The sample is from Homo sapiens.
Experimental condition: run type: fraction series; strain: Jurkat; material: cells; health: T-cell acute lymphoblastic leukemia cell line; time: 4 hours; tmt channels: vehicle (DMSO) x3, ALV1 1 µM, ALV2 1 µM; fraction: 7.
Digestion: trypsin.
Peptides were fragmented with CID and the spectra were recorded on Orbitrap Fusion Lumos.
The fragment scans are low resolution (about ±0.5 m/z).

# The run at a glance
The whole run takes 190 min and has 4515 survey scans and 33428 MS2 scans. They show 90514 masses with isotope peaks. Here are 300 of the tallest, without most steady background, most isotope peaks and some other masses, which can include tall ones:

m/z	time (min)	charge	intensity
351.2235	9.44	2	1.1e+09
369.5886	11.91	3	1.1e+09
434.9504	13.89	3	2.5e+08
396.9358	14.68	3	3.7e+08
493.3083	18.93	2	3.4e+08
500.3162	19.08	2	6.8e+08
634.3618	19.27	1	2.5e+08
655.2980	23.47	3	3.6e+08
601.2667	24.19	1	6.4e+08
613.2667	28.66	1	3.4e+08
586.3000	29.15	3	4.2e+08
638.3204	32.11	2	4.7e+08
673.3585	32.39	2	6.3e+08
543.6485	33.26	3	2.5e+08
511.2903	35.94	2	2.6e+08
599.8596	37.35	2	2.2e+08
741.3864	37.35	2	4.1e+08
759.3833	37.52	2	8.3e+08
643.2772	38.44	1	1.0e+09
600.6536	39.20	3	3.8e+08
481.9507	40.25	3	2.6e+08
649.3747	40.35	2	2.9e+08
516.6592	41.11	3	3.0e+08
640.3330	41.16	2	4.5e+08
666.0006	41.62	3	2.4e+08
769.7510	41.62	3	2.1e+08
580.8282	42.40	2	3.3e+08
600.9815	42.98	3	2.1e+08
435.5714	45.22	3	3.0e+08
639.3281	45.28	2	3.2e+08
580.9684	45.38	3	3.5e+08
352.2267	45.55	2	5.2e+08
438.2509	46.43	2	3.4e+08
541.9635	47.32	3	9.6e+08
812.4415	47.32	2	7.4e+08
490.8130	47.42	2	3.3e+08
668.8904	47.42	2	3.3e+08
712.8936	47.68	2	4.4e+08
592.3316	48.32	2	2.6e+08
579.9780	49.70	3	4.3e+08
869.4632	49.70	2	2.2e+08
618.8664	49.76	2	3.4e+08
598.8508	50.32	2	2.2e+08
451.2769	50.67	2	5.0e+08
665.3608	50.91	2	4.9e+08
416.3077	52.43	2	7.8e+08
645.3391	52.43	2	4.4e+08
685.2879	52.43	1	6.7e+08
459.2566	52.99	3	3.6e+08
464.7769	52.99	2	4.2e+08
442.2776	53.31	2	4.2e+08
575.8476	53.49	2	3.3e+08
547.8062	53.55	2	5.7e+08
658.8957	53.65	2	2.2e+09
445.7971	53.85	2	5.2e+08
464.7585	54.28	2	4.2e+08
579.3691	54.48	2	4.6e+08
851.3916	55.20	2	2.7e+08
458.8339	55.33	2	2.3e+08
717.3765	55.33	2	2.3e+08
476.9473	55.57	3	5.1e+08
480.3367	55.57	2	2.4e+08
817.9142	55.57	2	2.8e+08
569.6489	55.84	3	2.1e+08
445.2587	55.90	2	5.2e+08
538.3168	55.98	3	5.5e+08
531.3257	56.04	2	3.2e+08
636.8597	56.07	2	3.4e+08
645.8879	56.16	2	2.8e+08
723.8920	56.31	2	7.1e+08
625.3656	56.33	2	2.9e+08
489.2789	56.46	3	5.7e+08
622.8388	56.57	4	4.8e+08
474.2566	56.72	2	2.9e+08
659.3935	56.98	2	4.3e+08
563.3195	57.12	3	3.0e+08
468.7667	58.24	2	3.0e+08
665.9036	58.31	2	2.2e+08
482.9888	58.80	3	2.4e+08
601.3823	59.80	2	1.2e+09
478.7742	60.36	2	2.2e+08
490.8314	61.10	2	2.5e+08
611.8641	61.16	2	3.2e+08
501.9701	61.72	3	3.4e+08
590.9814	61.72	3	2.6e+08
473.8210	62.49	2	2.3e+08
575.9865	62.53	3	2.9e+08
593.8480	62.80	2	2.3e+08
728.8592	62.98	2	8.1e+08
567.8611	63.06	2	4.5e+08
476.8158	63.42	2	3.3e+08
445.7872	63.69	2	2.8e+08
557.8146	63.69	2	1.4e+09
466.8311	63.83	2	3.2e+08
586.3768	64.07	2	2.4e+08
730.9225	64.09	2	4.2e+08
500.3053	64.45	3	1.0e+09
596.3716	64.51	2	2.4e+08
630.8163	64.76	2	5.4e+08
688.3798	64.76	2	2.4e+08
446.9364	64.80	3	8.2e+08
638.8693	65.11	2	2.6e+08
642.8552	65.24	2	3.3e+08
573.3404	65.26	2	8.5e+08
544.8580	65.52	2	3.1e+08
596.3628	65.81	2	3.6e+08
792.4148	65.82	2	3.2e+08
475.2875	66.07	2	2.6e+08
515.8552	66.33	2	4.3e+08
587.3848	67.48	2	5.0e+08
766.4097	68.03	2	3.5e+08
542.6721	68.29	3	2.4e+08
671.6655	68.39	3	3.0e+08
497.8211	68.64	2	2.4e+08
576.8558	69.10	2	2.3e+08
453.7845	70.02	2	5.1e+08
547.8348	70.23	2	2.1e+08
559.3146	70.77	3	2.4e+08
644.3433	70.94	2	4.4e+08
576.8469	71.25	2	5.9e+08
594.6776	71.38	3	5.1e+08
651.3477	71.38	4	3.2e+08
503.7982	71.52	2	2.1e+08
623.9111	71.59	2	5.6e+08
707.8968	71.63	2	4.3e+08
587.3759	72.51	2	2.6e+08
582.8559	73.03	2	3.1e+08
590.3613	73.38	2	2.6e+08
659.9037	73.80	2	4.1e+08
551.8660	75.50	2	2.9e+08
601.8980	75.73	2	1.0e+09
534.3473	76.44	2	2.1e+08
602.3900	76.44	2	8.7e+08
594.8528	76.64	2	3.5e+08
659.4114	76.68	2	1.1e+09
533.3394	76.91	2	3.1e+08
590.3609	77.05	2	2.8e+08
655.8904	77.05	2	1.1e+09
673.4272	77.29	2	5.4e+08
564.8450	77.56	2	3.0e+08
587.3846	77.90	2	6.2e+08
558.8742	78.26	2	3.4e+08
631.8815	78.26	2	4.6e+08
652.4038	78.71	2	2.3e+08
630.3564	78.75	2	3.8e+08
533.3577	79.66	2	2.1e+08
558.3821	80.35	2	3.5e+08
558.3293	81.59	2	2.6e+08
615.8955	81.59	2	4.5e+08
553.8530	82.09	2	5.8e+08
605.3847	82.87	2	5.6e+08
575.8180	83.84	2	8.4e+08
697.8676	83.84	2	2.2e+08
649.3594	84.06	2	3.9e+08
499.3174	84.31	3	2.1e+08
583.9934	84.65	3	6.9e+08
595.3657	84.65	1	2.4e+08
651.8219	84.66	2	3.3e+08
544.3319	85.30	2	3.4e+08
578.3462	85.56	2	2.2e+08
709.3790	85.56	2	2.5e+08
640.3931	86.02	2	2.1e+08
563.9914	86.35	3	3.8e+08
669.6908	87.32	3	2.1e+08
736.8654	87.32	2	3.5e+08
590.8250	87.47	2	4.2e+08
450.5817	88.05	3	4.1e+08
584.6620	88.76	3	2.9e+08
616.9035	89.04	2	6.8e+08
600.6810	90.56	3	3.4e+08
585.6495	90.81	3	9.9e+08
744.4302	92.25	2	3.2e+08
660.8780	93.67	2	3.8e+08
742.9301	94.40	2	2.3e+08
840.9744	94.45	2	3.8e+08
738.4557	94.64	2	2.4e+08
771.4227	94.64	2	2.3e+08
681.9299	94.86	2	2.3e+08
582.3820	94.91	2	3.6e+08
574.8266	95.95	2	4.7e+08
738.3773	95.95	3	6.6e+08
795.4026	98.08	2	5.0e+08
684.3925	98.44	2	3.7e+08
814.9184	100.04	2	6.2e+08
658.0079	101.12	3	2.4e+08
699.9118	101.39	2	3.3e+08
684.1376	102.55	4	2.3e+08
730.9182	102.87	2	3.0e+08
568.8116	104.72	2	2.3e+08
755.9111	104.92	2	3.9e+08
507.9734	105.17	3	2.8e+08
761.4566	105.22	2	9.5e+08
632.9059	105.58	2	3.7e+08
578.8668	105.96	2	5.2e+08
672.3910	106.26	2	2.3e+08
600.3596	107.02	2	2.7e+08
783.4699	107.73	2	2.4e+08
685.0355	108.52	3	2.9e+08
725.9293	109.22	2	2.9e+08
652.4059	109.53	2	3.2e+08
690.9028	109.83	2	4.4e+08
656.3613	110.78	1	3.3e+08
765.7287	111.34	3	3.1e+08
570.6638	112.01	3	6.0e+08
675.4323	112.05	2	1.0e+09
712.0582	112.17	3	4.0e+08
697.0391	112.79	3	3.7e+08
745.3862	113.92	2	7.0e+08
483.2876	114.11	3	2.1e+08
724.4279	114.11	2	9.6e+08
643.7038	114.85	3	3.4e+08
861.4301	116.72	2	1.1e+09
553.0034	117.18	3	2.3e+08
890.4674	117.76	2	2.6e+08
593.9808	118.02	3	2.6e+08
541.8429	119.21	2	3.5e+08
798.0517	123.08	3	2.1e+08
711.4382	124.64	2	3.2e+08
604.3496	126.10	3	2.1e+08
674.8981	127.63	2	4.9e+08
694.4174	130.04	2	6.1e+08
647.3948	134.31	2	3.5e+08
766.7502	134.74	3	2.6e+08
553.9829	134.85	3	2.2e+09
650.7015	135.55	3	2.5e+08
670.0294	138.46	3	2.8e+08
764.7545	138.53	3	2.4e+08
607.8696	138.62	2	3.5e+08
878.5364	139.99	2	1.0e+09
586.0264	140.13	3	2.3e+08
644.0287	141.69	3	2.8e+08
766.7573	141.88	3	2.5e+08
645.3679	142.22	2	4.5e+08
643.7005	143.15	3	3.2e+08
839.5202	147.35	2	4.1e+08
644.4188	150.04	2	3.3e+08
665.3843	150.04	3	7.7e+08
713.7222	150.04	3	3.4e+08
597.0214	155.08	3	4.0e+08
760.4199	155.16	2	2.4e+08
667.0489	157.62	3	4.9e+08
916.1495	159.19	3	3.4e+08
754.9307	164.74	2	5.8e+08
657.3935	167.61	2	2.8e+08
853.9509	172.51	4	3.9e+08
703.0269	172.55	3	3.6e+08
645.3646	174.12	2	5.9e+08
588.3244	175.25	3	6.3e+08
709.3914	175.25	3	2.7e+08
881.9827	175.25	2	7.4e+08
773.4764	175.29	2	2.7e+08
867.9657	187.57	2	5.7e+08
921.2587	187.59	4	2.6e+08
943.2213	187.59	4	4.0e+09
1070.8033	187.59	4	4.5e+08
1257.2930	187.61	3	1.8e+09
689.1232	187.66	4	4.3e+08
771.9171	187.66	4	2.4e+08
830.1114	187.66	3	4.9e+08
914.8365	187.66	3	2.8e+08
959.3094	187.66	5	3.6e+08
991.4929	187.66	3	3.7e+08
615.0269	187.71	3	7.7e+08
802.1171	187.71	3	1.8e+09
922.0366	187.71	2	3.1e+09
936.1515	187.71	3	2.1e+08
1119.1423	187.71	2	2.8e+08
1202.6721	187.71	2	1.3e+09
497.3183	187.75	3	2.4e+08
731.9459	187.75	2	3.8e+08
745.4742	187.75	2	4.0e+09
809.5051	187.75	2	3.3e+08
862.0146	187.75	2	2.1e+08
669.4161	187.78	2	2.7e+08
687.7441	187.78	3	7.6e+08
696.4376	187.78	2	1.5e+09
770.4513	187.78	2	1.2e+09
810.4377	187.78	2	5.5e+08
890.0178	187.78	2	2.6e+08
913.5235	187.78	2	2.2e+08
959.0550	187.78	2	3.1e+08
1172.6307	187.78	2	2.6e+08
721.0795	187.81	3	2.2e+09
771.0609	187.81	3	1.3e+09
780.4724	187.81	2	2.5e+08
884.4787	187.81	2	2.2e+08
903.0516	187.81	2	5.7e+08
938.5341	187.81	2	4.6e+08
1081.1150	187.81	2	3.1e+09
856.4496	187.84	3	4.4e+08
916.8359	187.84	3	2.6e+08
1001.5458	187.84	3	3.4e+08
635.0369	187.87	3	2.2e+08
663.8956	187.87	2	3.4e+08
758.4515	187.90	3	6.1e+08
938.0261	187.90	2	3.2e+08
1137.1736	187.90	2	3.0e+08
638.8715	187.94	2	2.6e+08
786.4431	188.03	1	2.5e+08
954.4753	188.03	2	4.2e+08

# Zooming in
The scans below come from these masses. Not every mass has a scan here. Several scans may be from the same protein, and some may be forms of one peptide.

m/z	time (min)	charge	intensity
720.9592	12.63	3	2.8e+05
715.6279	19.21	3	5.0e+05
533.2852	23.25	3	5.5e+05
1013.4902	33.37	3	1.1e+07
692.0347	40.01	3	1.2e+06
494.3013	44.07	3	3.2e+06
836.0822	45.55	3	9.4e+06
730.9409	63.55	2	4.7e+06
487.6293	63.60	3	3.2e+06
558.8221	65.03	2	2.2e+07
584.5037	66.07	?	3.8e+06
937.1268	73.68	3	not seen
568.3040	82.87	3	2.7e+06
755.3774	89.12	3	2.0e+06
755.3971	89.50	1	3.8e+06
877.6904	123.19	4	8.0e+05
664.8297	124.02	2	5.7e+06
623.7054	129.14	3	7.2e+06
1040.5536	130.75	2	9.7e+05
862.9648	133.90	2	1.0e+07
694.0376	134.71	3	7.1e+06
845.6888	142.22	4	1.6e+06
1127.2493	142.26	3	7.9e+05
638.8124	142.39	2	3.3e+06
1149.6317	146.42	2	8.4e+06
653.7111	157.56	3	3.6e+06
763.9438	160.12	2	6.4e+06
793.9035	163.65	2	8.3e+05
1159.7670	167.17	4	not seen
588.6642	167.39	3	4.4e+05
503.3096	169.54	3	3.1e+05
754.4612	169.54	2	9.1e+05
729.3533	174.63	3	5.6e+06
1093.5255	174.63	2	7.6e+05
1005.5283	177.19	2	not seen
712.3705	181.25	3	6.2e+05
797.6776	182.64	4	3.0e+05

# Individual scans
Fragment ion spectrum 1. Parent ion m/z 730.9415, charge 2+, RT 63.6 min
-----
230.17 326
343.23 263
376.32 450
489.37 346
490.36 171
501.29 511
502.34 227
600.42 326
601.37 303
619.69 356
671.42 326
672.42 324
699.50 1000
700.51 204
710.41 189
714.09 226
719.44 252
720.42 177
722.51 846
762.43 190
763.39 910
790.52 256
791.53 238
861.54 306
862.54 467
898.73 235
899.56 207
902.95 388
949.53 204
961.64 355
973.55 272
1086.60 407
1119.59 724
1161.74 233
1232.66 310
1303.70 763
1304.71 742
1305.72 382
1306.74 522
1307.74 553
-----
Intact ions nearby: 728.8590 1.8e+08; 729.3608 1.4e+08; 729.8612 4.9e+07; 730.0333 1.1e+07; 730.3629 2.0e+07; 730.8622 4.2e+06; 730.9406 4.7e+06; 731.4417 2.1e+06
Fragment ions:
y1: 376.32
y2: 489.37
y4: 719.44
y5: 790.52
y6: 861.54
b3: 501.29
b4: 600.42
b5: 671.42
b3 13C: 502.34
Matches:
- [+229.1629]-AAEVAATEIK[+229.1629] (99%)
Source protein: Heterogeneous nuclear ribonucleoprotein M (HNRNPM, P52272)

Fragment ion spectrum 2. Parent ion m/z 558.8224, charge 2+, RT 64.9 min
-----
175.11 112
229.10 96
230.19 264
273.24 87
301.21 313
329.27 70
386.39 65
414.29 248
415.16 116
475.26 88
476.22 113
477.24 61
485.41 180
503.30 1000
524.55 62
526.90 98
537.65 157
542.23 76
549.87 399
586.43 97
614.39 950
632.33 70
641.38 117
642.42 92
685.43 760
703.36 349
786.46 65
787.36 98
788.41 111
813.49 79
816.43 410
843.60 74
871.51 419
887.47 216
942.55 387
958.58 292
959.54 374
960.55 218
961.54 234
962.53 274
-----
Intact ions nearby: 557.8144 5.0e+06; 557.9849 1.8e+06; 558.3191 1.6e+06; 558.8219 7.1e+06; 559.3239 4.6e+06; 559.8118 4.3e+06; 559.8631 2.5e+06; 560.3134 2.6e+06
Fragment ions:
y1: 175.11
y4: 503.30
y5: 632.33
y6: 703.36
y7: 816.43
b1: 301.21
b2: 414.29
b3: 485.41
b4: 614.39
b5: 685.43
b6: 871.51
b7: 942.55
y2-NH3: 229.10
a1: 273.24
a2: 386.39
a4: 586.43
a6: 843.60
precursor-H2O^2: 549.87
Matches:
- [+229.1629]-AIAEAWAR (99%)
Source protein: Tubulin alpha-1A chain (TUBA1A, Q71U36) (or a close relative)

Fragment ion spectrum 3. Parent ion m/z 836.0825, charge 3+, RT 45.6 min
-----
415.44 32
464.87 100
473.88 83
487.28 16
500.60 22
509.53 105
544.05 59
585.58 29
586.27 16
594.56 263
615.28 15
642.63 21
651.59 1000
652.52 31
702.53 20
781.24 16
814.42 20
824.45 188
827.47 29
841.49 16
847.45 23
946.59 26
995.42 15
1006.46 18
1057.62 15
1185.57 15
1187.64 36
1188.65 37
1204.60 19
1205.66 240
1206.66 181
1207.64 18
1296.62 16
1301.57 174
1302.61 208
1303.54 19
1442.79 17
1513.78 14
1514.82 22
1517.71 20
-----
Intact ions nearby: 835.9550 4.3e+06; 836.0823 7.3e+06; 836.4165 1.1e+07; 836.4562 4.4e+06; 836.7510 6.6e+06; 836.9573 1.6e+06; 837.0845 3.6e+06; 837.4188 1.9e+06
Fragment ions:
y9: 1006.46
y11: 1204.60
y12: 1301.57
y12^2: 651.59
b6: 847.45
b7: 946.59
b7^2: 473.88
b8^2: 509.53
b10: 1205.66
b11: 1302.61
b7-H2O^2: 464.87
b10-H2O: 1187.64
b10-NH3: 1188.65
y11-NH3^2 or b10-H2O^2: 594.56
b10 13C: 1206.66
b11 13C: 1303.54
Matches:
- [+229.1629]-VTTTNTVASTPPTPTC[+57.0215]EDAASR (60%)
- none of these (40%)
Source protein: DDB1- and CUL4-associated factor 5 (DCAF5, Q96JK2), if the peptide is right

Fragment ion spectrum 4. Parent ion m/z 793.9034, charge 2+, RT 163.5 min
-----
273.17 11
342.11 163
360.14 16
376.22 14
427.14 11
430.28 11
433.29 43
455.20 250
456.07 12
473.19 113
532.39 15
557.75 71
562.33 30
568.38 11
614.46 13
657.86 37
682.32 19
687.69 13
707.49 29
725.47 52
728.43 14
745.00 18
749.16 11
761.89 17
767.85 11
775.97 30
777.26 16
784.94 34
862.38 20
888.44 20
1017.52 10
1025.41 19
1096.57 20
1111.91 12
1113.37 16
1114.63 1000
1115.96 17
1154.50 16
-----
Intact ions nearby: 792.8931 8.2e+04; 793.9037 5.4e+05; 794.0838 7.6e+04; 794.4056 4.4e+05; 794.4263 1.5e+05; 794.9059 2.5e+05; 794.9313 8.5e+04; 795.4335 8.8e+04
Fragment ions:
y1: 376.22
y2: 433.29
y3: 562.33
y4: 725.47
y7: 1114.63
y7^2: 557.75
y9^2: 657.86
b4: 473.19
b7: 862.38
b8: 1025.41
b9: 1154.50
b3-H2O: 342.11
b4-H2O: 455.20
precursor-H2O^2: 784.94
b4-H2O 13C: 456.07
Matches:
- [+42.0106]-MVSIPEYYEGK[+229.1629] (99%)
Source protein: Fatty acyl-CoA reductase 1 (FAR1, Q8WVX9)

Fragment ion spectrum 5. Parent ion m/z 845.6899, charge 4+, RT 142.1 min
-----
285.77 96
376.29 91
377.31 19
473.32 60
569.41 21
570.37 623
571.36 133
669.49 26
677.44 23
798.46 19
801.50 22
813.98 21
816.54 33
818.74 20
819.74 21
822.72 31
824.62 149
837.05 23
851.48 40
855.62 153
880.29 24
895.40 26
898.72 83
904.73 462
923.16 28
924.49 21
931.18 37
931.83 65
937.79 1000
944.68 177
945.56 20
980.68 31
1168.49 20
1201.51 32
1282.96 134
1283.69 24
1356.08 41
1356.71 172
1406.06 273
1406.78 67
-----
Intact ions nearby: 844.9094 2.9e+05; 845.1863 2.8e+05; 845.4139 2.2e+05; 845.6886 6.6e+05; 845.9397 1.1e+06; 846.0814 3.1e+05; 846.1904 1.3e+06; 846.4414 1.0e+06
Fragment ions:
y1: 376.29
y3: 570.37
y3^2: 285.77
y4: 669.49
y5: 816.54
b4: 677.44
b6: 851.48
b11^2: 822.72
b12^2: 880.29
b13^2: 944.68
b19^2: 1282.96
b20^2: 1356.08
b21^2: 1406.06
y5-H2O: 798.46
y1 13C: 377.31
y3 13C: 571.36
Matches:
- [+229.1629]-ENGFSSPPQIK[+229.1629]DEPEDDGYFVPPK[+229.1629] (99%)
Source protein: DNA topoisomerase 1 (TOP1, P11387)

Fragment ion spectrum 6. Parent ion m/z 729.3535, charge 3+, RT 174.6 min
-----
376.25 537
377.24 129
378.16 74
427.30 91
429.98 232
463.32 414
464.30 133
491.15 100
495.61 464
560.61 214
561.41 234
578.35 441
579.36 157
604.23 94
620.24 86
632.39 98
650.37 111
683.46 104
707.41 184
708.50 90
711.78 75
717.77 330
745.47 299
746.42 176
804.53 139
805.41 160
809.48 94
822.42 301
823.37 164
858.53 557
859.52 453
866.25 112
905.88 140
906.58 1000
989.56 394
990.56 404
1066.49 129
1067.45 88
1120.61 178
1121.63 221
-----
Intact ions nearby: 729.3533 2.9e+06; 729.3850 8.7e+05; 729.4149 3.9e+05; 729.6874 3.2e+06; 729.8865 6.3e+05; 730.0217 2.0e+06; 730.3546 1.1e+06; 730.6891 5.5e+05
Fragment ions:
y1: 376.25
y2: 463.32
y3: 578.35
y4: 707.41
y5: 822.42
y7: 1066.49
b4: 632.39
b5: 745.47
b6: 858.53
b7: 989.56
b7^2: 495.61
b8: 1120.61
b14^2: 905.88
y1 13C: 377.24
y2 13C: 464.30
y3 13C: 579.36
y4 13C: 708.50
b5 13C: 746.42
y5 13C: 823.37
y7 13C: 1067.45
Matches:
- [+229.1629]-AEMALLMMDEDEDSK[+229.1629] (99%)
Source protein: ESF1 homolog (ESF1, Q9H501)

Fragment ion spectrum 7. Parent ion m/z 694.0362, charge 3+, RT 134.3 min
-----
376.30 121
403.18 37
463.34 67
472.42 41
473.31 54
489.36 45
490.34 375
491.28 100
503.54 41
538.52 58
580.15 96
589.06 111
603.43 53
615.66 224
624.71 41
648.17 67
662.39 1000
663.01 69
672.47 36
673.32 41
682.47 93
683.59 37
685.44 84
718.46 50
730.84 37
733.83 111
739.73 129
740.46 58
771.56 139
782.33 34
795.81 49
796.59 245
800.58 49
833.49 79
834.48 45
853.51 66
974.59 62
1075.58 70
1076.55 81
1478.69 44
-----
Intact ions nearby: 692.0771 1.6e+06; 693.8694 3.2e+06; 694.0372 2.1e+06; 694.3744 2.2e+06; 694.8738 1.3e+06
Fragment ions:
y1: 376.30
y2: 490.34
y3: 603.43
y4: 718.46
y5: 833.49
y7^2: 503.54
y10^2: 662.39
b8: 1075.58
b8^2: 538.52
b9^2: 589.06
b12^2: 739.73
y2-H2O: 472.42
y2-NH3: 473.31
b6-H2O: 853.51
b9-H2O^2: 580.15
b10-H2O^2: 615.66
y2 13C: 491.28
y5 13C: 834.48
Matches:
- [+229.1629]-GLLDQN[+0.9840]GFTADDINK[+229.1629] (90%)
- [+229.1629]-GLLDQ[+0.9840]NGFTADDINK[+229.1629] (5%)
These differ only in where the modification sits.
Source protein: Heat shock 70 kDa protein 14 (HSPA14, Q0VDF9)

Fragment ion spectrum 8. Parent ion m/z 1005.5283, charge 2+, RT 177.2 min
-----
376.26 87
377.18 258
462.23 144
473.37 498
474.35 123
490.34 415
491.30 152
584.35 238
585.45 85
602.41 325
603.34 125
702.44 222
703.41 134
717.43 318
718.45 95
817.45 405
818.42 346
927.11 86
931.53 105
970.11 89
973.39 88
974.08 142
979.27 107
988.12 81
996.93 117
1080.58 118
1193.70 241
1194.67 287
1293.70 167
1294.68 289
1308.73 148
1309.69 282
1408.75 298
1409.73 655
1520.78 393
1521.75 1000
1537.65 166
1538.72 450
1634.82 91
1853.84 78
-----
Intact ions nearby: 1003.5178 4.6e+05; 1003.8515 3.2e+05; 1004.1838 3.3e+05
Fragment ions:
y1: 376.26
y2: 473.37
y3: 602.41
y4: 717.43
y7: 1080.58
y8: 1193.70
y9: 1308.73
y11: 1520.78
b1: 377.18
b2: 490.34
b4: 702.44
b5: 817.45
b9: 1293.70
b10: 1408.75
b11: 1537.65
b12: 1634.82
y3-H2O: 584.35
a2: 462.23
y2 13C: 474.35
b2 13C: 491.30
y3-H2O 13C: 585.45
y3 13C: 603.34
y4 13C: 718.45
Matches:
- [+229.1629]-FIPDDITFDDEPK[+229.1629] (99%)
Source protein: ESF1 homolog (ESF1, Q9H501)

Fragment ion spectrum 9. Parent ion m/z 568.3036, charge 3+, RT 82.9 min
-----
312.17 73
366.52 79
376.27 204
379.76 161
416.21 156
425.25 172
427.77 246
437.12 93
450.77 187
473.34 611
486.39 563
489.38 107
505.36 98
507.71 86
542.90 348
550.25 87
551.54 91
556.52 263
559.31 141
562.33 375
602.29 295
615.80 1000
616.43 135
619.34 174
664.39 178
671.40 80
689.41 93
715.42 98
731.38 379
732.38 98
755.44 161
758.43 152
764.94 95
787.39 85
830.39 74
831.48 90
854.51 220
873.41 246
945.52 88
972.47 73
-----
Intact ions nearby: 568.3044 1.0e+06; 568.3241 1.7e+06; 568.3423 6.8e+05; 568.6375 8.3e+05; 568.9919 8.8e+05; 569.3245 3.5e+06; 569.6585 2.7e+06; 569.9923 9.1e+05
Fragment ions:
y2: 312.17
y3: 425.25
y6: 758.43
y6^2: 379.76
y7: 873.41
y7^2: 437.12
y8: 972.47
y9^2: 551.54
b3: 489.38
b4: 602.29
b5: 731.38
b6: 830.39
b6^2: 416.21
b7: 945.52
b7^2: 473.34
b12^2: 764.94
precursor-H2O^3: 562.33
b5 13C: 732.38
Matches:
- [+229.1629]-SATLEVDGEFLHR (99%)
Source protein: Intercellular adhesion molecule 3 (ICAM3, P32942)

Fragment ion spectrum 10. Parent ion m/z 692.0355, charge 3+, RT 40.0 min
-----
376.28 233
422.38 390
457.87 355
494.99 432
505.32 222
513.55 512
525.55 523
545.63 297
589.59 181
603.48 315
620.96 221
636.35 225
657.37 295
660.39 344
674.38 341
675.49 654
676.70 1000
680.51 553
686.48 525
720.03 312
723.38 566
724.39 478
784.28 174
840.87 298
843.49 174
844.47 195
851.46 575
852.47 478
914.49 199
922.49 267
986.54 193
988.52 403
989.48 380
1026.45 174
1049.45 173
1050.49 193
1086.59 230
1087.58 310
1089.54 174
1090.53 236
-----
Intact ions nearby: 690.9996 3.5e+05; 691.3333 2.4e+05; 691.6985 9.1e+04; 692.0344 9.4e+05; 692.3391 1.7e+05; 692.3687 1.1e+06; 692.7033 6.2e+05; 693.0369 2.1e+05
Fragment ions:
y5: 636.35
y6: 723.38
y7: 851.46
y8: 988.52
y8^2: 494.99
y9: 1089.54
y9^2: 545.63
b5: 675.49
b7: 843.49
b8: 914.49
b10: 1086.59
b12^2: 676.70
b13^2: 720.03
b14^2: 784.28
b15^2: 840.87
b5-H2O: 657.37
Matches:
- [+229.1629]-SASLSPAAATHQSQIYGR (99%)
Source protein: Histone acetyltransferase KAT6B (KAT6B, Q8WYB5)

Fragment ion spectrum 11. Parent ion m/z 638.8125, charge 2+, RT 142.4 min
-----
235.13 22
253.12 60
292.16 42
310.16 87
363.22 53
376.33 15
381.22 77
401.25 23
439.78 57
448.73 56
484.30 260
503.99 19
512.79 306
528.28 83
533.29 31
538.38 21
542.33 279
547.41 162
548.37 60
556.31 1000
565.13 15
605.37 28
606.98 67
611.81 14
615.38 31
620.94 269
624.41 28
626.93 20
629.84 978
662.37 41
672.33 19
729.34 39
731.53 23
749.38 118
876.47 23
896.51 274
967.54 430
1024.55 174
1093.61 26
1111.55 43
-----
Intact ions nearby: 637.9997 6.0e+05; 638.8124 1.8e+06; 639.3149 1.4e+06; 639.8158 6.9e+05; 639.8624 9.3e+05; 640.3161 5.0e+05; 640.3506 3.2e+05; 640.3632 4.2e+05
Fragment ions:
y2: 253.12
y3: 310.16
y4: 381.22
y5: 528.28
y6: 615.38
y7: 672.33
y8: 729.34
y9: 876.47
b2: 401.25
b3: 548.37
b4: 605.37
b5: 662.37
b6: 749.38
b7: 896.51
b8: 967.54
b9: 1024.55
b10: 1111.55
y2-H2O: 235.13
y3-H2O: 292.16
y4-H2O: 363.22
b6-H2O: 731.53
b10-H2O: 1093.61
precursor-H2O^2: 629.84
Matches:
- [+229.1629]-GNFGGSFAGSF (99%)
Source protein: Heterogeneous nuclear ribonucleoprotein M (HNRNPM, P52272)

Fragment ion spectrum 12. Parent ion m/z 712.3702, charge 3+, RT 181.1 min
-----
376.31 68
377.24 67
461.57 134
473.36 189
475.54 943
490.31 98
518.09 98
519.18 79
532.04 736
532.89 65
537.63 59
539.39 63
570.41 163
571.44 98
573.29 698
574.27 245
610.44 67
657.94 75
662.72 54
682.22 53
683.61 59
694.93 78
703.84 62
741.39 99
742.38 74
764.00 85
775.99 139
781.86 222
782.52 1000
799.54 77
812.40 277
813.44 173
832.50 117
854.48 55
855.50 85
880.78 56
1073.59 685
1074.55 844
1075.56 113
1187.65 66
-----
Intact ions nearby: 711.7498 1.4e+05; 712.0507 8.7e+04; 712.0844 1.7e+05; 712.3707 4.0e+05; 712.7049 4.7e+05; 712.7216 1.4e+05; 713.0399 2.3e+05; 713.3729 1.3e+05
Fragment ions:
y6: 682.22
y9: 1073.59
y14^2: 781.86
b3: 573.29
b5: 741.39
b6: 812.40
b7^2: 475.54
b8^2: 532.04
b3 13C: 574.27
b6 13C: 813.44
Matches:
- [+229.1629]-MPDPAAHLPFFYGSISR (99%)
Source protein: Tyrosine-protein kinase ZAP-70 (ZAP70, P43403)

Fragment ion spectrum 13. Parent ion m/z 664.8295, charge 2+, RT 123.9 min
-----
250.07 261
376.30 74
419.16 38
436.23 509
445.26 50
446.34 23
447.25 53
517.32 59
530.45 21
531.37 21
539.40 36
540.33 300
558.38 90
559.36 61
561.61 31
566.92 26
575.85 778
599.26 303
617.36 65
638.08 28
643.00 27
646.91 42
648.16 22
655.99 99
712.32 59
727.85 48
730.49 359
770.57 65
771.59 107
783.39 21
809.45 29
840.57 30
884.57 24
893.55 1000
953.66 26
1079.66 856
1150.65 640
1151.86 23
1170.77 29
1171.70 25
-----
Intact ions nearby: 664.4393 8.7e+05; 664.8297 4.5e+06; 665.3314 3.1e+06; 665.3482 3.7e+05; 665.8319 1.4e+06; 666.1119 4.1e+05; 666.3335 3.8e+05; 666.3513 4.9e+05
Fragment ions:
y2: 250.07
y3: 436.23
y4: 599.26
y5: 712.32
y6: 783.39
y7: 884.57
b3: 445.26
b5: 617.36
b6: 730.49
b7: 893.55
b8: 1079.66
b9: 1150.65
y3-NH3: 419.16
precursor-H2O^2: 655.99
Matches:
- [+229.1629]-AGSTALYWAC[+57.0215] (99%)
Source protein: Osteoclast-stimulating factor 1 (OSTF1, Q92882)

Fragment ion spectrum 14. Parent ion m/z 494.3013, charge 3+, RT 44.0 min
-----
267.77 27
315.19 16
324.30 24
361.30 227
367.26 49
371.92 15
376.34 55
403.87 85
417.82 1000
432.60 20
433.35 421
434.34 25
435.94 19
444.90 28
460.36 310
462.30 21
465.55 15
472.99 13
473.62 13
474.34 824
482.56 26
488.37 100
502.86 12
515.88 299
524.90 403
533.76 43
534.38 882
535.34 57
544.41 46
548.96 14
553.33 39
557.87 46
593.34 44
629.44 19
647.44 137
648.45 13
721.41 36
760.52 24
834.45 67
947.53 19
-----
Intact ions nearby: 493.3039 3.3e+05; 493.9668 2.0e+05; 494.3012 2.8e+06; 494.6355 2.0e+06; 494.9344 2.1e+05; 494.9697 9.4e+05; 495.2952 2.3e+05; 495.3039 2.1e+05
Fragment ions:
y1: 376.34
y2: 433.35
y3: 534.38
y3^2: 267.77
y4: 647.44
y4^2: 324.30
y5: 760.52
y6^2: 444.90
y8^2: 557.87
b1: 367.26
b3: 593.34
b4: 721.41
b4^2: 361.30
b5: 834.45
b5^2: 417.82
b6: 947.53
b6^2: 474.34
b7^2: 524.90
b8^2: 553.33
b7-H2O^2: 515.88
b8-H2O^2: 544.41
precursor-H2O^3: 488.37
y2 13C: 434.34
y3 13C: 535.34
y4 13C: 648.45
Matches:
- [+229.1629]-HPEQLITGK[+229.1629] (99%)
Source protein: Tubulin alpha-1A chain (TUBA1A, Q71U36) (or a close relative)

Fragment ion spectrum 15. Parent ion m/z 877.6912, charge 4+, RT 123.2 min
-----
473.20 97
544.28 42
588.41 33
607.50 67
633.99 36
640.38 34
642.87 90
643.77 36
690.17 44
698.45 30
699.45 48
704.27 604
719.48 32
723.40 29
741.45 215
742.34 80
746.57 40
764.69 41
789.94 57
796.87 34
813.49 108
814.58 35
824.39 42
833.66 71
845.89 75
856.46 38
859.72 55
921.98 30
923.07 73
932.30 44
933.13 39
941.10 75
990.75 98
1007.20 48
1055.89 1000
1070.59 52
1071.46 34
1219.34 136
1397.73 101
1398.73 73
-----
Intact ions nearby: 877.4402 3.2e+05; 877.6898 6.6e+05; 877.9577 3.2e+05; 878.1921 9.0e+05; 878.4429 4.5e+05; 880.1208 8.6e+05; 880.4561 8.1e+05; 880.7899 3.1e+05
Fragment ions:
y16^2: 1007.20
y17^2: 1055.89
y17^3: 704.27
b4: 640.38
b5: 741.45
b10^2: 642.87
b11: 1397.73
b5-H2O: 723.40
a8: 1070.59
b5 13C: 742.34
b11 13C: 1398.73
Matches:
- [+229.1629]-AEPLTPMEDALPPSLSGQAK[+229.1629]PEDSDC[+57.0215]HR selected as M+1 (60%)
- none of these (40%)
Source protein: HMG box transcription factor BBX (BBX, Q8WY36), if the peptide is right

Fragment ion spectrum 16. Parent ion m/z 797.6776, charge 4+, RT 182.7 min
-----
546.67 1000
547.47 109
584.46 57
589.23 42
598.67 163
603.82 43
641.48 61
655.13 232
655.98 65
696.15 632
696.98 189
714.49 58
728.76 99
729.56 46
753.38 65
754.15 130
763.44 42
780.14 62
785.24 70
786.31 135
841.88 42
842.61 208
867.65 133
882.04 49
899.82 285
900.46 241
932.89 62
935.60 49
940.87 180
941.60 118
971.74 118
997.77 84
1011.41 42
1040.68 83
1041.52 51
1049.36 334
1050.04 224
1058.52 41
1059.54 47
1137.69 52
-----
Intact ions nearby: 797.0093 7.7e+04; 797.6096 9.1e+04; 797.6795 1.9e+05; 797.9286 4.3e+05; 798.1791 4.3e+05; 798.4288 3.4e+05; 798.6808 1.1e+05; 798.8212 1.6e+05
Fragment ions:
y5^2: 546.67
y6^2: 603.82
y8^2: 696.15
y9^2: 753.38
y12^2: 940.87
b7: 1058.52
b8^2: 598.67
b9^2: 655.13
b10^2: 728.76
b12^2: 841.88
b13^2: 899.82
b16^2: 1049.36
Matches:
- [+229.1629]-FQAMYTSHLFNLDPSDPNFK[+229.1629]K[+229.1629] (99%)
Source protein: ESF1 homolog (ESF1, Q9H501)

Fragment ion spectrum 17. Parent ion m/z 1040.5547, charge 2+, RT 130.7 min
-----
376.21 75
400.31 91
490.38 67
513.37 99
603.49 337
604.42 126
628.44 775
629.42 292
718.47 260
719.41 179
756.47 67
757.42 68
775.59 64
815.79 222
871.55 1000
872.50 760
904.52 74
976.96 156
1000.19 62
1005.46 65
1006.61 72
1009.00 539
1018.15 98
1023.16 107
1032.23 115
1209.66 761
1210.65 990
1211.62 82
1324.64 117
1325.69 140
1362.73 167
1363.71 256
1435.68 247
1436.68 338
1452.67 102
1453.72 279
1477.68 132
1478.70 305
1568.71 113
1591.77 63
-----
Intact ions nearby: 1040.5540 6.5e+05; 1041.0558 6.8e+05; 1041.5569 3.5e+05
The same neutral mass as scan 7, at another charge, but 4 min earlier. Shared peaks include scan 7's y1, y2, y3 and y4.
Fragment ions:
y1: 376.21
y2: 490.38
y3: 603.49
y4: 718.47
y6: 904.52
y7: 1005.46
y9: 1209.66
y10: 1324.64
y11: 1452.67
b2: 400.31
b3: 513.37
b4: 628.44
b5: 756.47
b6: 871.55
b11: 1362.73
b12: 1477.68
y11-NH3: 1435.68
y12-H2O^2: 775.59
y3 13C: 604.42
b4 13C: 629.42
Matches:
- [+229.1629]-GLLDQN[+0.9840]GFTADDINK[+229.1629] (99%)
Source protein: Heat shock 70 kDa protein 14 (HSPA14, Q0VDF9)

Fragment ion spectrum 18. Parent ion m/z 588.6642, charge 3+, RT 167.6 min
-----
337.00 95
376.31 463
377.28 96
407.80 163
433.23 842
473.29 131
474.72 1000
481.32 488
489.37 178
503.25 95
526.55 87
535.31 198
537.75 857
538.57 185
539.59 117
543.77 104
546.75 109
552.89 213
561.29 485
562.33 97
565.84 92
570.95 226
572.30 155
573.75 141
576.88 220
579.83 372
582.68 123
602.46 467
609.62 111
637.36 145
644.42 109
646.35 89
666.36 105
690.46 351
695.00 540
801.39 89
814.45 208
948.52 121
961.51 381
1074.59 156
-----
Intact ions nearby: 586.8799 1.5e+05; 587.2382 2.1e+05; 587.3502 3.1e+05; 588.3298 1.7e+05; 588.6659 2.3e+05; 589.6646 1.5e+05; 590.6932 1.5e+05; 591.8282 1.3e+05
Fragment ions:
y1: 376.31
y2: 433.23
y3: 561.29
y4: 690.46
y8^2: 576.88
b6: 814.45
b6^2: 407.80
b7: 961.51
b7^2: 481.32
b8: 1074.59
b8^2: 537.75
b9^2: 602.46
b10^2: 666.36
b11^2: 695.00
precursor-H2O^3: 582.68
y1 13C: 377.28
y3 13C: 562.33
Matches:
- [+229.1629]-GPEVMAFIEQGK[+229.1629] (99%)
Source protein: Tyrosine-protein kinase ZAP-70 (ZAP70, P43403)

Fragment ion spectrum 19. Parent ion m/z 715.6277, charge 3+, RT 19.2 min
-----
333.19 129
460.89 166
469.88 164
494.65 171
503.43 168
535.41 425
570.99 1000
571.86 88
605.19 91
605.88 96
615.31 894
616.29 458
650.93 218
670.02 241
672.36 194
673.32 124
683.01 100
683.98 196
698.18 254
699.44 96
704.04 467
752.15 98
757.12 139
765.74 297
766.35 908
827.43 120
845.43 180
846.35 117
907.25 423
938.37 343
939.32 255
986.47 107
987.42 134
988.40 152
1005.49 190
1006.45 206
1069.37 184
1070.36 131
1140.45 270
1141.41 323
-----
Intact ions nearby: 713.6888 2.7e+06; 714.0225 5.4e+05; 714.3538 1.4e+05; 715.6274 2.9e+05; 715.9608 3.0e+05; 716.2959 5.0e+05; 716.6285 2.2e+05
Fragment ions:
y3: 333.19
y6: 615.31
y8: 845.43
y9: 1005.49
y9^2: 503.43
b6: 938.37
b6^2: 469.88
b7: 1069.37
b7^2: 535.41
b8: 1140.45
b8^2: 570.99
b9^2: 650.93
b11^2: 765.74
b14^2: 907.25
y7-NH3: 699.44
y8-H2O: 827.43
y9-H2O: 987.42
y9-NH3: 988.40
y6 13C: 616.29
y8 13C: 846.35
b6 13C: 939.32
b7 13C: 1070.36
Matches:
- [+229.1629]-DC[+57.0215]C[+57.0215]GSEMAC[+57.0215]ETPNAGTR (90%)
Source protein: DDB1- and CUL4-associated factor 5 (DCAF5, Q96JK2)

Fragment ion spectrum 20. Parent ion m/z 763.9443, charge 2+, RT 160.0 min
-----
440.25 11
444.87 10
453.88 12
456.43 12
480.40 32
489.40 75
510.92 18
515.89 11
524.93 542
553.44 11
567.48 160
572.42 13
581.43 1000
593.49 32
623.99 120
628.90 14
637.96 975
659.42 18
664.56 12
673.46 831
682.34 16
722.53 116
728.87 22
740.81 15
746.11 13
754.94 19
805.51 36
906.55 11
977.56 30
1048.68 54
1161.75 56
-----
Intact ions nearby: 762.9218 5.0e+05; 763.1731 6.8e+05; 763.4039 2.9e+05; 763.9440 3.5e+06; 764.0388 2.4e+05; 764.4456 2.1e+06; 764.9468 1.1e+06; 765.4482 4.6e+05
Fragment ions:
y8: 805.51
b2: 456.43
b3: 593.49
b4: 722.53
b6: 906.55
b7: 977.56
b7^2: 489.40
b8: 1048.68
b8^2: 524.93
b9: 1161.75
b9^2: 581.43
b10^2: 637.96
b11^2: 673.46
b7-H2O^2: 480.40
Matches:
- [+229.1629]-LIHEPSAALLAY (99%)
Source protein: Heat shock 70 kDa protein 14 (HSPA14, Q0VDF9)

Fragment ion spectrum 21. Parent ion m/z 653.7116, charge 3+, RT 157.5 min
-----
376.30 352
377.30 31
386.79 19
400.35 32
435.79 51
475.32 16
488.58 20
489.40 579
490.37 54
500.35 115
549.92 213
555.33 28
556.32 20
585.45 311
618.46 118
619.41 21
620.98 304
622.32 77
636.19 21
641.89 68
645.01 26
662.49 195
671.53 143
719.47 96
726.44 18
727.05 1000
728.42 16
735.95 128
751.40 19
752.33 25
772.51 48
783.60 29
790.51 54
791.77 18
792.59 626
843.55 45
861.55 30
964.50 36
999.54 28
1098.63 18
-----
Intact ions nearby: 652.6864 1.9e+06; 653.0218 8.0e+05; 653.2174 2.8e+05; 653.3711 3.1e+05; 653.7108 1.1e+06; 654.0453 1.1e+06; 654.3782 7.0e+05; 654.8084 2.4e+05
Relative to scan 1, this peptide measures about 498.24 Da heavier. Shared peaks include scan 1's y1, y2, y4, y5 and y6. Moved by the same mass: that scan's b3 to 999.54 (b9 here), b4 to 1098.63 (b10 here).
Fragment ions:
y1: 376.30
y2: 489.40
y3: 618.46
y4: 719.47
y5: 790.51
y6: 861.55
b6: 728.42
b8^2: 435.79
b9: 999.54
b10: 1098.63
b10^2: 549.92
b11^2: 585.45
b12^2: 620.98
b13^2: 671.53
b14^2: 735.95
b15^2: 792.59
y5-H2O: 772.51
y6-H2O: 843.55
b13-H2O^2: 662.49
b14-H2O^2: 727.05
b15-H2O^2: 783.60
b9^2 or a4: 500.35
y1 13C: 377.30
y2 13C: 490.37
y3 13C: 619.41
Matches:
- [+229.1629]-AAGVEAAAEVAATEIK[+229.1629] (99%)
Source protein: Heterogeneous nuclear ribonucleoprotein M (HNRNPM, P52272)

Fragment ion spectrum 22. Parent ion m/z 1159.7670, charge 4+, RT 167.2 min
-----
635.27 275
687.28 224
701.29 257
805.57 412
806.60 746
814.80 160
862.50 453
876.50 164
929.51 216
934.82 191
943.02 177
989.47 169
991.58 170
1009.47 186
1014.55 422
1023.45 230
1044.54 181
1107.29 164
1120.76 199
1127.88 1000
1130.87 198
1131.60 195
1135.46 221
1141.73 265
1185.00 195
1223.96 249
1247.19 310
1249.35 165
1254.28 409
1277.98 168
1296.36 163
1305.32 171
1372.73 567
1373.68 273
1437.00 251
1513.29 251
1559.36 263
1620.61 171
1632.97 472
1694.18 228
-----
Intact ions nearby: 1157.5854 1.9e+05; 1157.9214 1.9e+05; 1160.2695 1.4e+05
Fragment ions:
y15^2: 876.50
y22^2: 1254.28
y35^3: 1305.32
b28-NH3^2 or b28-H2O^2: 1620.61
Matches:
- [+229.1629]-DC[+57.0215]C[+57.0215]GSEMAC[+57.0215]ETPN[+0.9840]AGTREDPTDTPATDSSRAVHGHSGLK[+229.1629] selected as M+2 (40%)
- [+229.1629]-DC[+57.0215]C[+57.0215]GSEMAC[+57.0215]ETPNAGTREDPTDTPATDSSRAVHGHSGLK[+229.1629] selected as M+3 (15%)
- none of these (45%)
A deamidated peptide is hard to tell from a heavier isotope of the unmodified one.
Source protein: DDB1- and CUL4-associated factor 5 (DCAF5, Q96JK2), if the peptide is right

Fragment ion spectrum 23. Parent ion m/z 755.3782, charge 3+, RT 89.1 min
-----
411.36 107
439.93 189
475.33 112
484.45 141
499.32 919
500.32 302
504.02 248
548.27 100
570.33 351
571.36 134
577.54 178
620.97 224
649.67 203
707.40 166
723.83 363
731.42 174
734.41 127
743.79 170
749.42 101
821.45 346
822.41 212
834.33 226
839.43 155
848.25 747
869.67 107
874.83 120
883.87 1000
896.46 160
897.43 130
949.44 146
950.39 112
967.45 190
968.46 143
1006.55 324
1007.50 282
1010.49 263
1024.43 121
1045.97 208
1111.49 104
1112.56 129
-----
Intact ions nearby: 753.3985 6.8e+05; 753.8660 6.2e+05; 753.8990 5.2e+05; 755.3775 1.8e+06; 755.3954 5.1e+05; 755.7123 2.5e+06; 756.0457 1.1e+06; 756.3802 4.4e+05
Compared with scan 11, this peptide measures about 987.50 Da heavier. Recurring here: that scan's b3, b6, b7, b8, b9 and b10.
Fragment ions:
y5: 499.32
y6: 570.33
y7: 707.40
y9: 821.45
y9^2: 411.36
y11^2: 475.33
y12: 1006.55
y12^2: 504.02
y13^2: 577.54
b3: 548.27
b6: 749.42
b7: 896.46
b8: 967.45
b9: 1024.43
b10: 1111.49
b17^2: 848.25
b18^2: 883.87
b22^2: 1045.97
b6-H2O: 731.42
y14^2 or b11-H2O^2: 620.97
y15^2 or b12-H2O^2: 649.67
y11 or b8-H2O: 949.44
y5 13C: 500.32
y6 13C: 571.36
y9 13C: 822.41
b8 13C: 968.46
Matches:
- [+229.1629]-GNFGGSFAGSFGGAGGHAPGVAR (99%)
Source protein: Heterogeneous nuclear ribonucleoprotein M (HNRNPM, P52272)

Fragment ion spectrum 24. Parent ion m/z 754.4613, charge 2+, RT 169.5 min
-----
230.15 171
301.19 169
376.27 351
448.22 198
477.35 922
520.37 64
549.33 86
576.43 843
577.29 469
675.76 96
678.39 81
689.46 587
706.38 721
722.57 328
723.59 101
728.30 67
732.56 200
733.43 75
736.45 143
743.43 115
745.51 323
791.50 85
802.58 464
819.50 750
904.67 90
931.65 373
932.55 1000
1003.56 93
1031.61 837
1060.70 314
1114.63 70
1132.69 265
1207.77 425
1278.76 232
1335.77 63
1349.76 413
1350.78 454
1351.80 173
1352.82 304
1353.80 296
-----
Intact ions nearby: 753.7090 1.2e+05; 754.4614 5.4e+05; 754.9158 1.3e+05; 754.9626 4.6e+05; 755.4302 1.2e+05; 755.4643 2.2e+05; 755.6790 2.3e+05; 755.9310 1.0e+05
Fragment ions:
y1: 376.27
y2: 477.35
y3: 576.43
y4: 689.46
y5: 802.58
y6: 931.65
y7: 1060.70
y8: 1207.77
b1: 301.19
b2: 448.22
b4: 706.38
b5: 819.50
b6: 932.55
b7: 1031.61
b8: 1132.69
b8-H2O: 1114.63
a3: 549.33
a4: 678.39
a5: 791.50
a7: 1003.56
precursor-H2O^2: 745.51
Matches:
- [+229.1629]-AFEELLVTK[+229.1629] (99%)
Source protein: snRNA-activating protein complex subunit 4 (SNAPC4, Q5SXM2)

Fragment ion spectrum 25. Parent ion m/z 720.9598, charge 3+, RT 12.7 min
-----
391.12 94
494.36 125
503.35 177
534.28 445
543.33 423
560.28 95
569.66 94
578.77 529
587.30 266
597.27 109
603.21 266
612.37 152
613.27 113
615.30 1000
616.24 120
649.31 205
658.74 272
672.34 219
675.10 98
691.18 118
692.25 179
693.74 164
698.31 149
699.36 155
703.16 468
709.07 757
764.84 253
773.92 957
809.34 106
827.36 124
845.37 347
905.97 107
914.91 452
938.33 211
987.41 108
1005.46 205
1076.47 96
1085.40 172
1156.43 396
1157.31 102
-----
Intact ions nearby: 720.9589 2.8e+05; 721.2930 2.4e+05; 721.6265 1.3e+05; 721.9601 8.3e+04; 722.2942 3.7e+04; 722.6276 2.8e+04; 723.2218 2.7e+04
Relative to scan 19, this peptide measures about 16.00 Da heavier. Recurring here: that scan's b6, y6, y8, y9 and y9^2. Moved by the same mass, divided by the ion's charge: scan 19's b7 to 1085.40, b7^2 to 543.33, b8 to 1156.43, b8^2 to 578.77, b9^2 to 658.74.
Fragment ions:
y6: 615.30
y8: 845.37
y9: 1005.46
y9^2: 503.35
y10: 1076.47
y11^2: 612.37
b5: 809.34
b6: 938.33
b7: 1085.40
b7^2: 543.33
b8: 1156.43
b8^2: 578.77
b9^2: 658.74
b11^2: 773.92
b14^2: 914.91
y6-H2O: 597.27
y7-H2O: 698.31
y7-NH3: 699.36
y8-H2O: 827.36
y9-H2O: 987.41
y9-H2O^2: 494.36
y11-H2O^2: 603.21
b8-H2O^2: 569.66
b11-H2O^2: 764.84
b14-H2O^2: 905.97
y6 13C: 616.24
b8 13C: 1157.31
Matches:
- [+229.1629]-DC[+57.0215]C[+57.0215]GSEM[+15.9949]AC[+57.0215]ETPNAGTR (90%)
Source protein: DDB1- and CUL4-associated factor 5 (DCAF5, Q96JK2)

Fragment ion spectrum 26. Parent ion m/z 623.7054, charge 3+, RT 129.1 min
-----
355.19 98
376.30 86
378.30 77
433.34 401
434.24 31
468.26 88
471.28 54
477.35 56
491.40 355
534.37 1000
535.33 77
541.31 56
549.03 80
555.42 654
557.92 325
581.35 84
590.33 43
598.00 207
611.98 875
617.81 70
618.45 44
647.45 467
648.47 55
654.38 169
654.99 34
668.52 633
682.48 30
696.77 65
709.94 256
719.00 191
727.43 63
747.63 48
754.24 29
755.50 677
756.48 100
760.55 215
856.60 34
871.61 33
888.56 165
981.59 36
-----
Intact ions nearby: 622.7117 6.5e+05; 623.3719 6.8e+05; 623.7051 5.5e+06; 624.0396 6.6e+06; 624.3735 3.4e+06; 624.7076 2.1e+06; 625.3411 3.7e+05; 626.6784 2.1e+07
Relative to scan 14, the neutral mass is about 388.21 Da heavier. The peaks in common include that scan's y1, y2, y3, y4, y5 and y8^2. Shifted by that mass, divided by the ion's charge: scan 14's b1 to 755.50 (b4 here), b3 to 981.59 (b6 here), b4^2 to 555.42 (b7^2 here), b5^2 to 611.98 (b8^2 here), b6^2 to 668.52 (b9^2 here).
Fragment ions:
y1: 376.30
y2: 433.34
y3: 534.37
y4: 647.45
y5: 760.55
y6: 888.56
y8^2: 557.92
b2: 471.28
b3: 618.45
b4: 755.50
b4^2: 378.30
b6: 981.59
b6^2: 491.40
b7^2: 555.42
b8^2: 611.98
b9^2: 668.52
b10^2: 719.00
y6-NH3: 871.61
b10-H2O^2: 709.94
a3: 590.33
a4: 727.43
y2 13C: 434.24
y3 13C: 535.33
y4 13C: 648.47
Matches:
- [+229.1629]-QLFHPEQLITGK[+229.1629] (65%)
- [+229.1629]-QIFHPEQLITGK[+229.1629] (35%)
The sequence fits with Ile and with Leu.
Source protein: Tubulin alpha-1A chain (TUBA1A, Q71U36) (or a close relative)

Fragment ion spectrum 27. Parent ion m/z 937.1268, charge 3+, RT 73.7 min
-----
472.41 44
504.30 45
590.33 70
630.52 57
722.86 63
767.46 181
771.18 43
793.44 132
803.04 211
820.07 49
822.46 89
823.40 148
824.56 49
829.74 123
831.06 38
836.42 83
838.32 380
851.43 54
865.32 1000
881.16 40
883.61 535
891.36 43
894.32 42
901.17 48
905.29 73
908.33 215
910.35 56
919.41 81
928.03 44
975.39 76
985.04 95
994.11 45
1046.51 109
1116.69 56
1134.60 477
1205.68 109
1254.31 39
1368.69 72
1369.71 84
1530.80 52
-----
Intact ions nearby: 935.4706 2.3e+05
Fragment ions:
y8: 823.40
y11: 1134.60
y12: 1205.68
b3: 590.33
b7: 975.39
b8: 1046.51
b14^2: 767.46
b15^2: 803.04
b16^2: 838.32
b19^2: 994.11
y11-H2O: 1116.69
b13-H2O^2: 722.86
b19-H2O^2: 985.04
y8 13C: 824.56
Matches:
- [+229.1629]-EAC[+57.0215]PNSSASNASGAAAPTLPAHPSTLT (60%)
- none of these (40%)
Source protein: Tyrosine-protein kinase ZAP-70 (ZAP70, P43403), if the peptide is right

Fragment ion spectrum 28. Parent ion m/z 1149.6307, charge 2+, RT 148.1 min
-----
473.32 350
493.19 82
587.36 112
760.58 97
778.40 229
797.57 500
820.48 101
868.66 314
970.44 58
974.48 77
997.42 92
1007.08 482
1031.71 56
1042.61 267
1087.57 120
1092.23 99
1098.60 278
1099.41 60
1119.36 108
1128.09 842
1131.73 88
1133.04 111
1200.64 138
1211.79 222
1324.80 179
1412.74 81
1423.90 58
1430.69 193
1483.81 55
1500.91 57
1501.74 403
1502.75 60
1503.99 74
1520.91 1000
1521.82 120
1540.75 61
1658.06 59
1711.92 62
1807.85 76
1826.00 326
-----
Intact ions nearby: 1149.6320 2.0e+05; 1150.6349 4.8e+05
Fragment ions: no ion series assigned
Matches: none found

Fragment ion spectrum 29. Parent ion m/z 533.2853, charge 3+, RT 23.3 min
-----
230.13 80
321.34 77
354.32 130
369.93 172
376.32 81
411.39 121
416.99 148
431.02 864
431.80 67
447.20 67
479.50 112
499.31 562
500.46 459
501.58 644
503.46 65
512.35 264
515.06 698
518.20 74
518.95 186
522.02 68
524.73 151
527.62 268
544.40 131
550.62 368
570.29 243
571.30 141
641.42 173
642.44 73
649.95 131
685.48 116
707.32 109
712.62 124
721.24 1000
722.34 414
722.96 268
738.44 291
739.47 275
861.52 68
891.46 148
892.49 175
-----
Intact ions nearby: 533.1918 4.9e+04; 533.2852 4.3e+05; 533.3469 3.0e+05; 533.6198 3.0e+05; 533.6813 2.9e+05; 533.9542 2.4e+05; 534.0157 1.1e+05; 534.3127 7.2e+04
Relative to scan 23, the neutral mass is about 666.28 Da lighter. The peaks in common include that scan's y5, y6, y7 and y9^2. Moved by the same mass, divided by the ion's charge: scan 23's b17^2 to 515.06 (b10^2 here), b18^2 to 550.62 (b11^2 here), b22^2 to 712.62 (b15^2 here).
Fragment ions:
y5: 499.31
y6: 570.29
y7: 707.32
y7^2: 354.32
y9^2: 411.39
y10: 892.49
y10^2: 447.20
b9: 891.46
b10^2: 515.06
b11^2: 550.62
b15^2: 712.62
precursor-H2O^3: 527.62
Matches:
- [+229.1629]-AGSFGGAGGHAPGVAR (85%)
- none of these (15%)
Source protein: Heterogeneous nuclear ribonucleoprotein M (HNRNPM, P52272)

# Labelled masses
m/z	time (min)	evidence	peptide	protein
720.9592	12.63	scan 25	[+229.1629]-DC[+57.0215]C[+57.0215]GSEM[+15.9949]AC[+57.0215]ETPNAGTR	DCAF5
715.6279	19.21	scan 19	[+229.1629]-DC[+57.0215]C[+57.0215]GSEMAC[+57.0215]ETPNAGTR	DCAF5
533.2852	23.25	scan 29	[+229.1629]-AGSFGGAGGHAPGVAR	HNRNPM
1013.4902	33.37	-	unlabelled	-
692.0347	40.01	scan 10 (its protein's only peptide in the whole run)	[+229.1629]-SASLSPAAATHQSQIYGR	KAT6B (rests on one peptide)
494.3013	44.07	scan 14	[+229.1629]-HPEQLITGK[+229.1629]	TUBA1A (or a close relative)
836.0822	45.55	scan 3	[+229.1629]-VTTTNTVASTPPTPTC[+57.0215]EDAASR (uncertain)	DCAF5, if the peptide is right
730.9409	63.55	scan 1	[+229.1629]-AAEVAATEIK[+229.1629]	HNRNPM
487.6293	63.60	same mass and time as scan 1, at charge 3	[+229.1629]-AAEVAATEIK[+229.1629]	HNRNPM
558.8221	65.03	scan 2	[+229.1629]-AIAEAWAR	TUBA1A (or a close relative)
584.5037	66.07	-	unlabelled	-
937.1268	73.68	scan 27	[+229.1629]-EAC[+57.0215]PNSSASNASGAAAPTLPAHPSTLT (uncertain)	ZAP70, if the peptide is right
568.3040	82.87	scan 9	[+229.1629]-SATLEVDGEFLHR	ICAM3
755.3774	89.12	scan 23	[+229.1629]-GNFGGSFAGSFGGAGGHAPGVAR	HNRNPM
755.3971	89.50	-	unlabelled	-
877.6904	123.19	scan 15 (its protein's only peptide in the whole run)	[+229.1629]-AEPLTPMEDALPPSLSGQAK[+229.1629]PEDSDC[+57.0215]HR selected as M+1 (uncertain)	BBX, if the peptide is right (rests on one peptide)
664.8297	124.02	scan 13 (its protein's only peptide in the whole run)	[+229.1629]-AGSTALYWAC[+57.0215]	OSTF1 (rests on one peptide)
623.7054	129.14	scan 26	[+229.1629]-QLFHPEQLITGK[+229.1629] (I or L uncertain)	TUBA1A (or a close relative)
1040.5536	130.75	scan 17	[+229.1629]-GLLDQN[+0.9840]GFTADDINK[+229.1629]	HSPA14
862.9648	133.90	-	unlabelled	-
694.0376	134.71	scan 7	[+229.1629]-GLLDQN[+0.9840]GFTADDINK[+229.1629] (site uncertain)	HSPA14
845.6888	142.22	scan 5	[+229.1629]-ENGFSSPPQIK[+229.1629]DEPEDDGYFVPPK[+229.1629]	TOP1
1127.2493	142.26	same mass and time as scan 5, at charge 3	[+229.1629]-ENGFSSPPQIK[+229.1629]DEPEDDGYFVPPK[+229.1629]	TOP1
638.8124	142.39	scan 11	[+229.1629]-GNFGGSFAGSF	HNRNPM
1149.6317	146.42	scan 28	unlabelled	-
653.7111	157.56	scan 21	[+229.1629]-AAGVEAAAEVAATEIK[+229.1629]	HNRNPM
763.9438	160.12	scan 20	[+229.1629]-LIHEPSAALLAY	HSPA14
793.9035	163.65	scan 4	[+42.0106]-MVSIPEYYEGK[+229.1629]	FAR1
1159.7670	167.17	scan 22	[+229.1629]-DC[+57.0215]C[+57.0215]GSEMAC[+57.0215]ETPN[+0.9840]AGTREDPTDTPATDSSRAVHGHSGLK[+229.1629] selected as M+2 (only a guess)	DCAF5, if the peptide is right
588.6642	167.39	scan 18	[+229.1629]-GPEVMAFIEQGK[+229.1629]	ZAP70
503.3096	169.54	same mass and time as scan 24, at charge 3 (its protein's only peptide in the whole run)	[+229.1629]-AFEELLVTK[+229.1629]	SNAPC4 (rests on one peptide)
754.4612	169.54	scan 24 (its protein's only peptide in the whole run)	[+229.1629]-AFEELLVTK[+229.1629]	SNAPC4 (rests on one peptide)
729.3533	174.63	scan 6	[+229.1629]-AEMALLMMDEDEDSK[+229.1629]	ESF1
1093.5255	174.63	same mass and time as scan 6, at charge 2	[+229.1629]-AEMALLMMDEDEDSK[+229.1629]	ESF1
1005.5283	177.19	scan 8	[+229.1629]-FIPDDITFDDEPK[+229.1629]	ESF1
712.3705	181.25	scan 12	[+229.1629]-MPDPAAHLPFFYGSISR	ZAP70
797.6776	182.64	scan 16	[+229.1629]-FQAMYTSHLFNLDPSDPNFK[+229.1629]K[+229.1629]	ESF1

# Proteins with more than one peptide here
- Scans 1, 11, 21, 23 and 29: 5 peptides of Heterogeneous nuclear ribonucleoprotein M (HNRNPM, P52272). These scans cover residues 2-17 and 628-650 of its 730 residues.
- Scans 2, 14 and 26: 3 peptides of Tubulin alpha-1A chain (TUBA1A, Q71U36). These scans cover residues 85-96 and 383-390 of its 451 residues. Each could also come from a close relative.
- Scans 6, 8 and 16: 3 peptides of ESF1 homolog (ESF1, Q9H501). These scans cover residues 469-481, 706-720 and 762-782 of its 851 residues.
- Scans 7, 17 and 20: 2 peptides of Heat shock 70 kDa protein 14 (HSPA14, Q0VDF9). These scans cover residues 169-180 and 317-331 of its 509 residues.
- Scans 12 and 18: 2 peptides of Tyrosine-protein kinase ZAP-70 (ZAP70, P43403). These scans cover residues 1-17 and 545-556 of its 619 residues. Scan 27 may belong here too.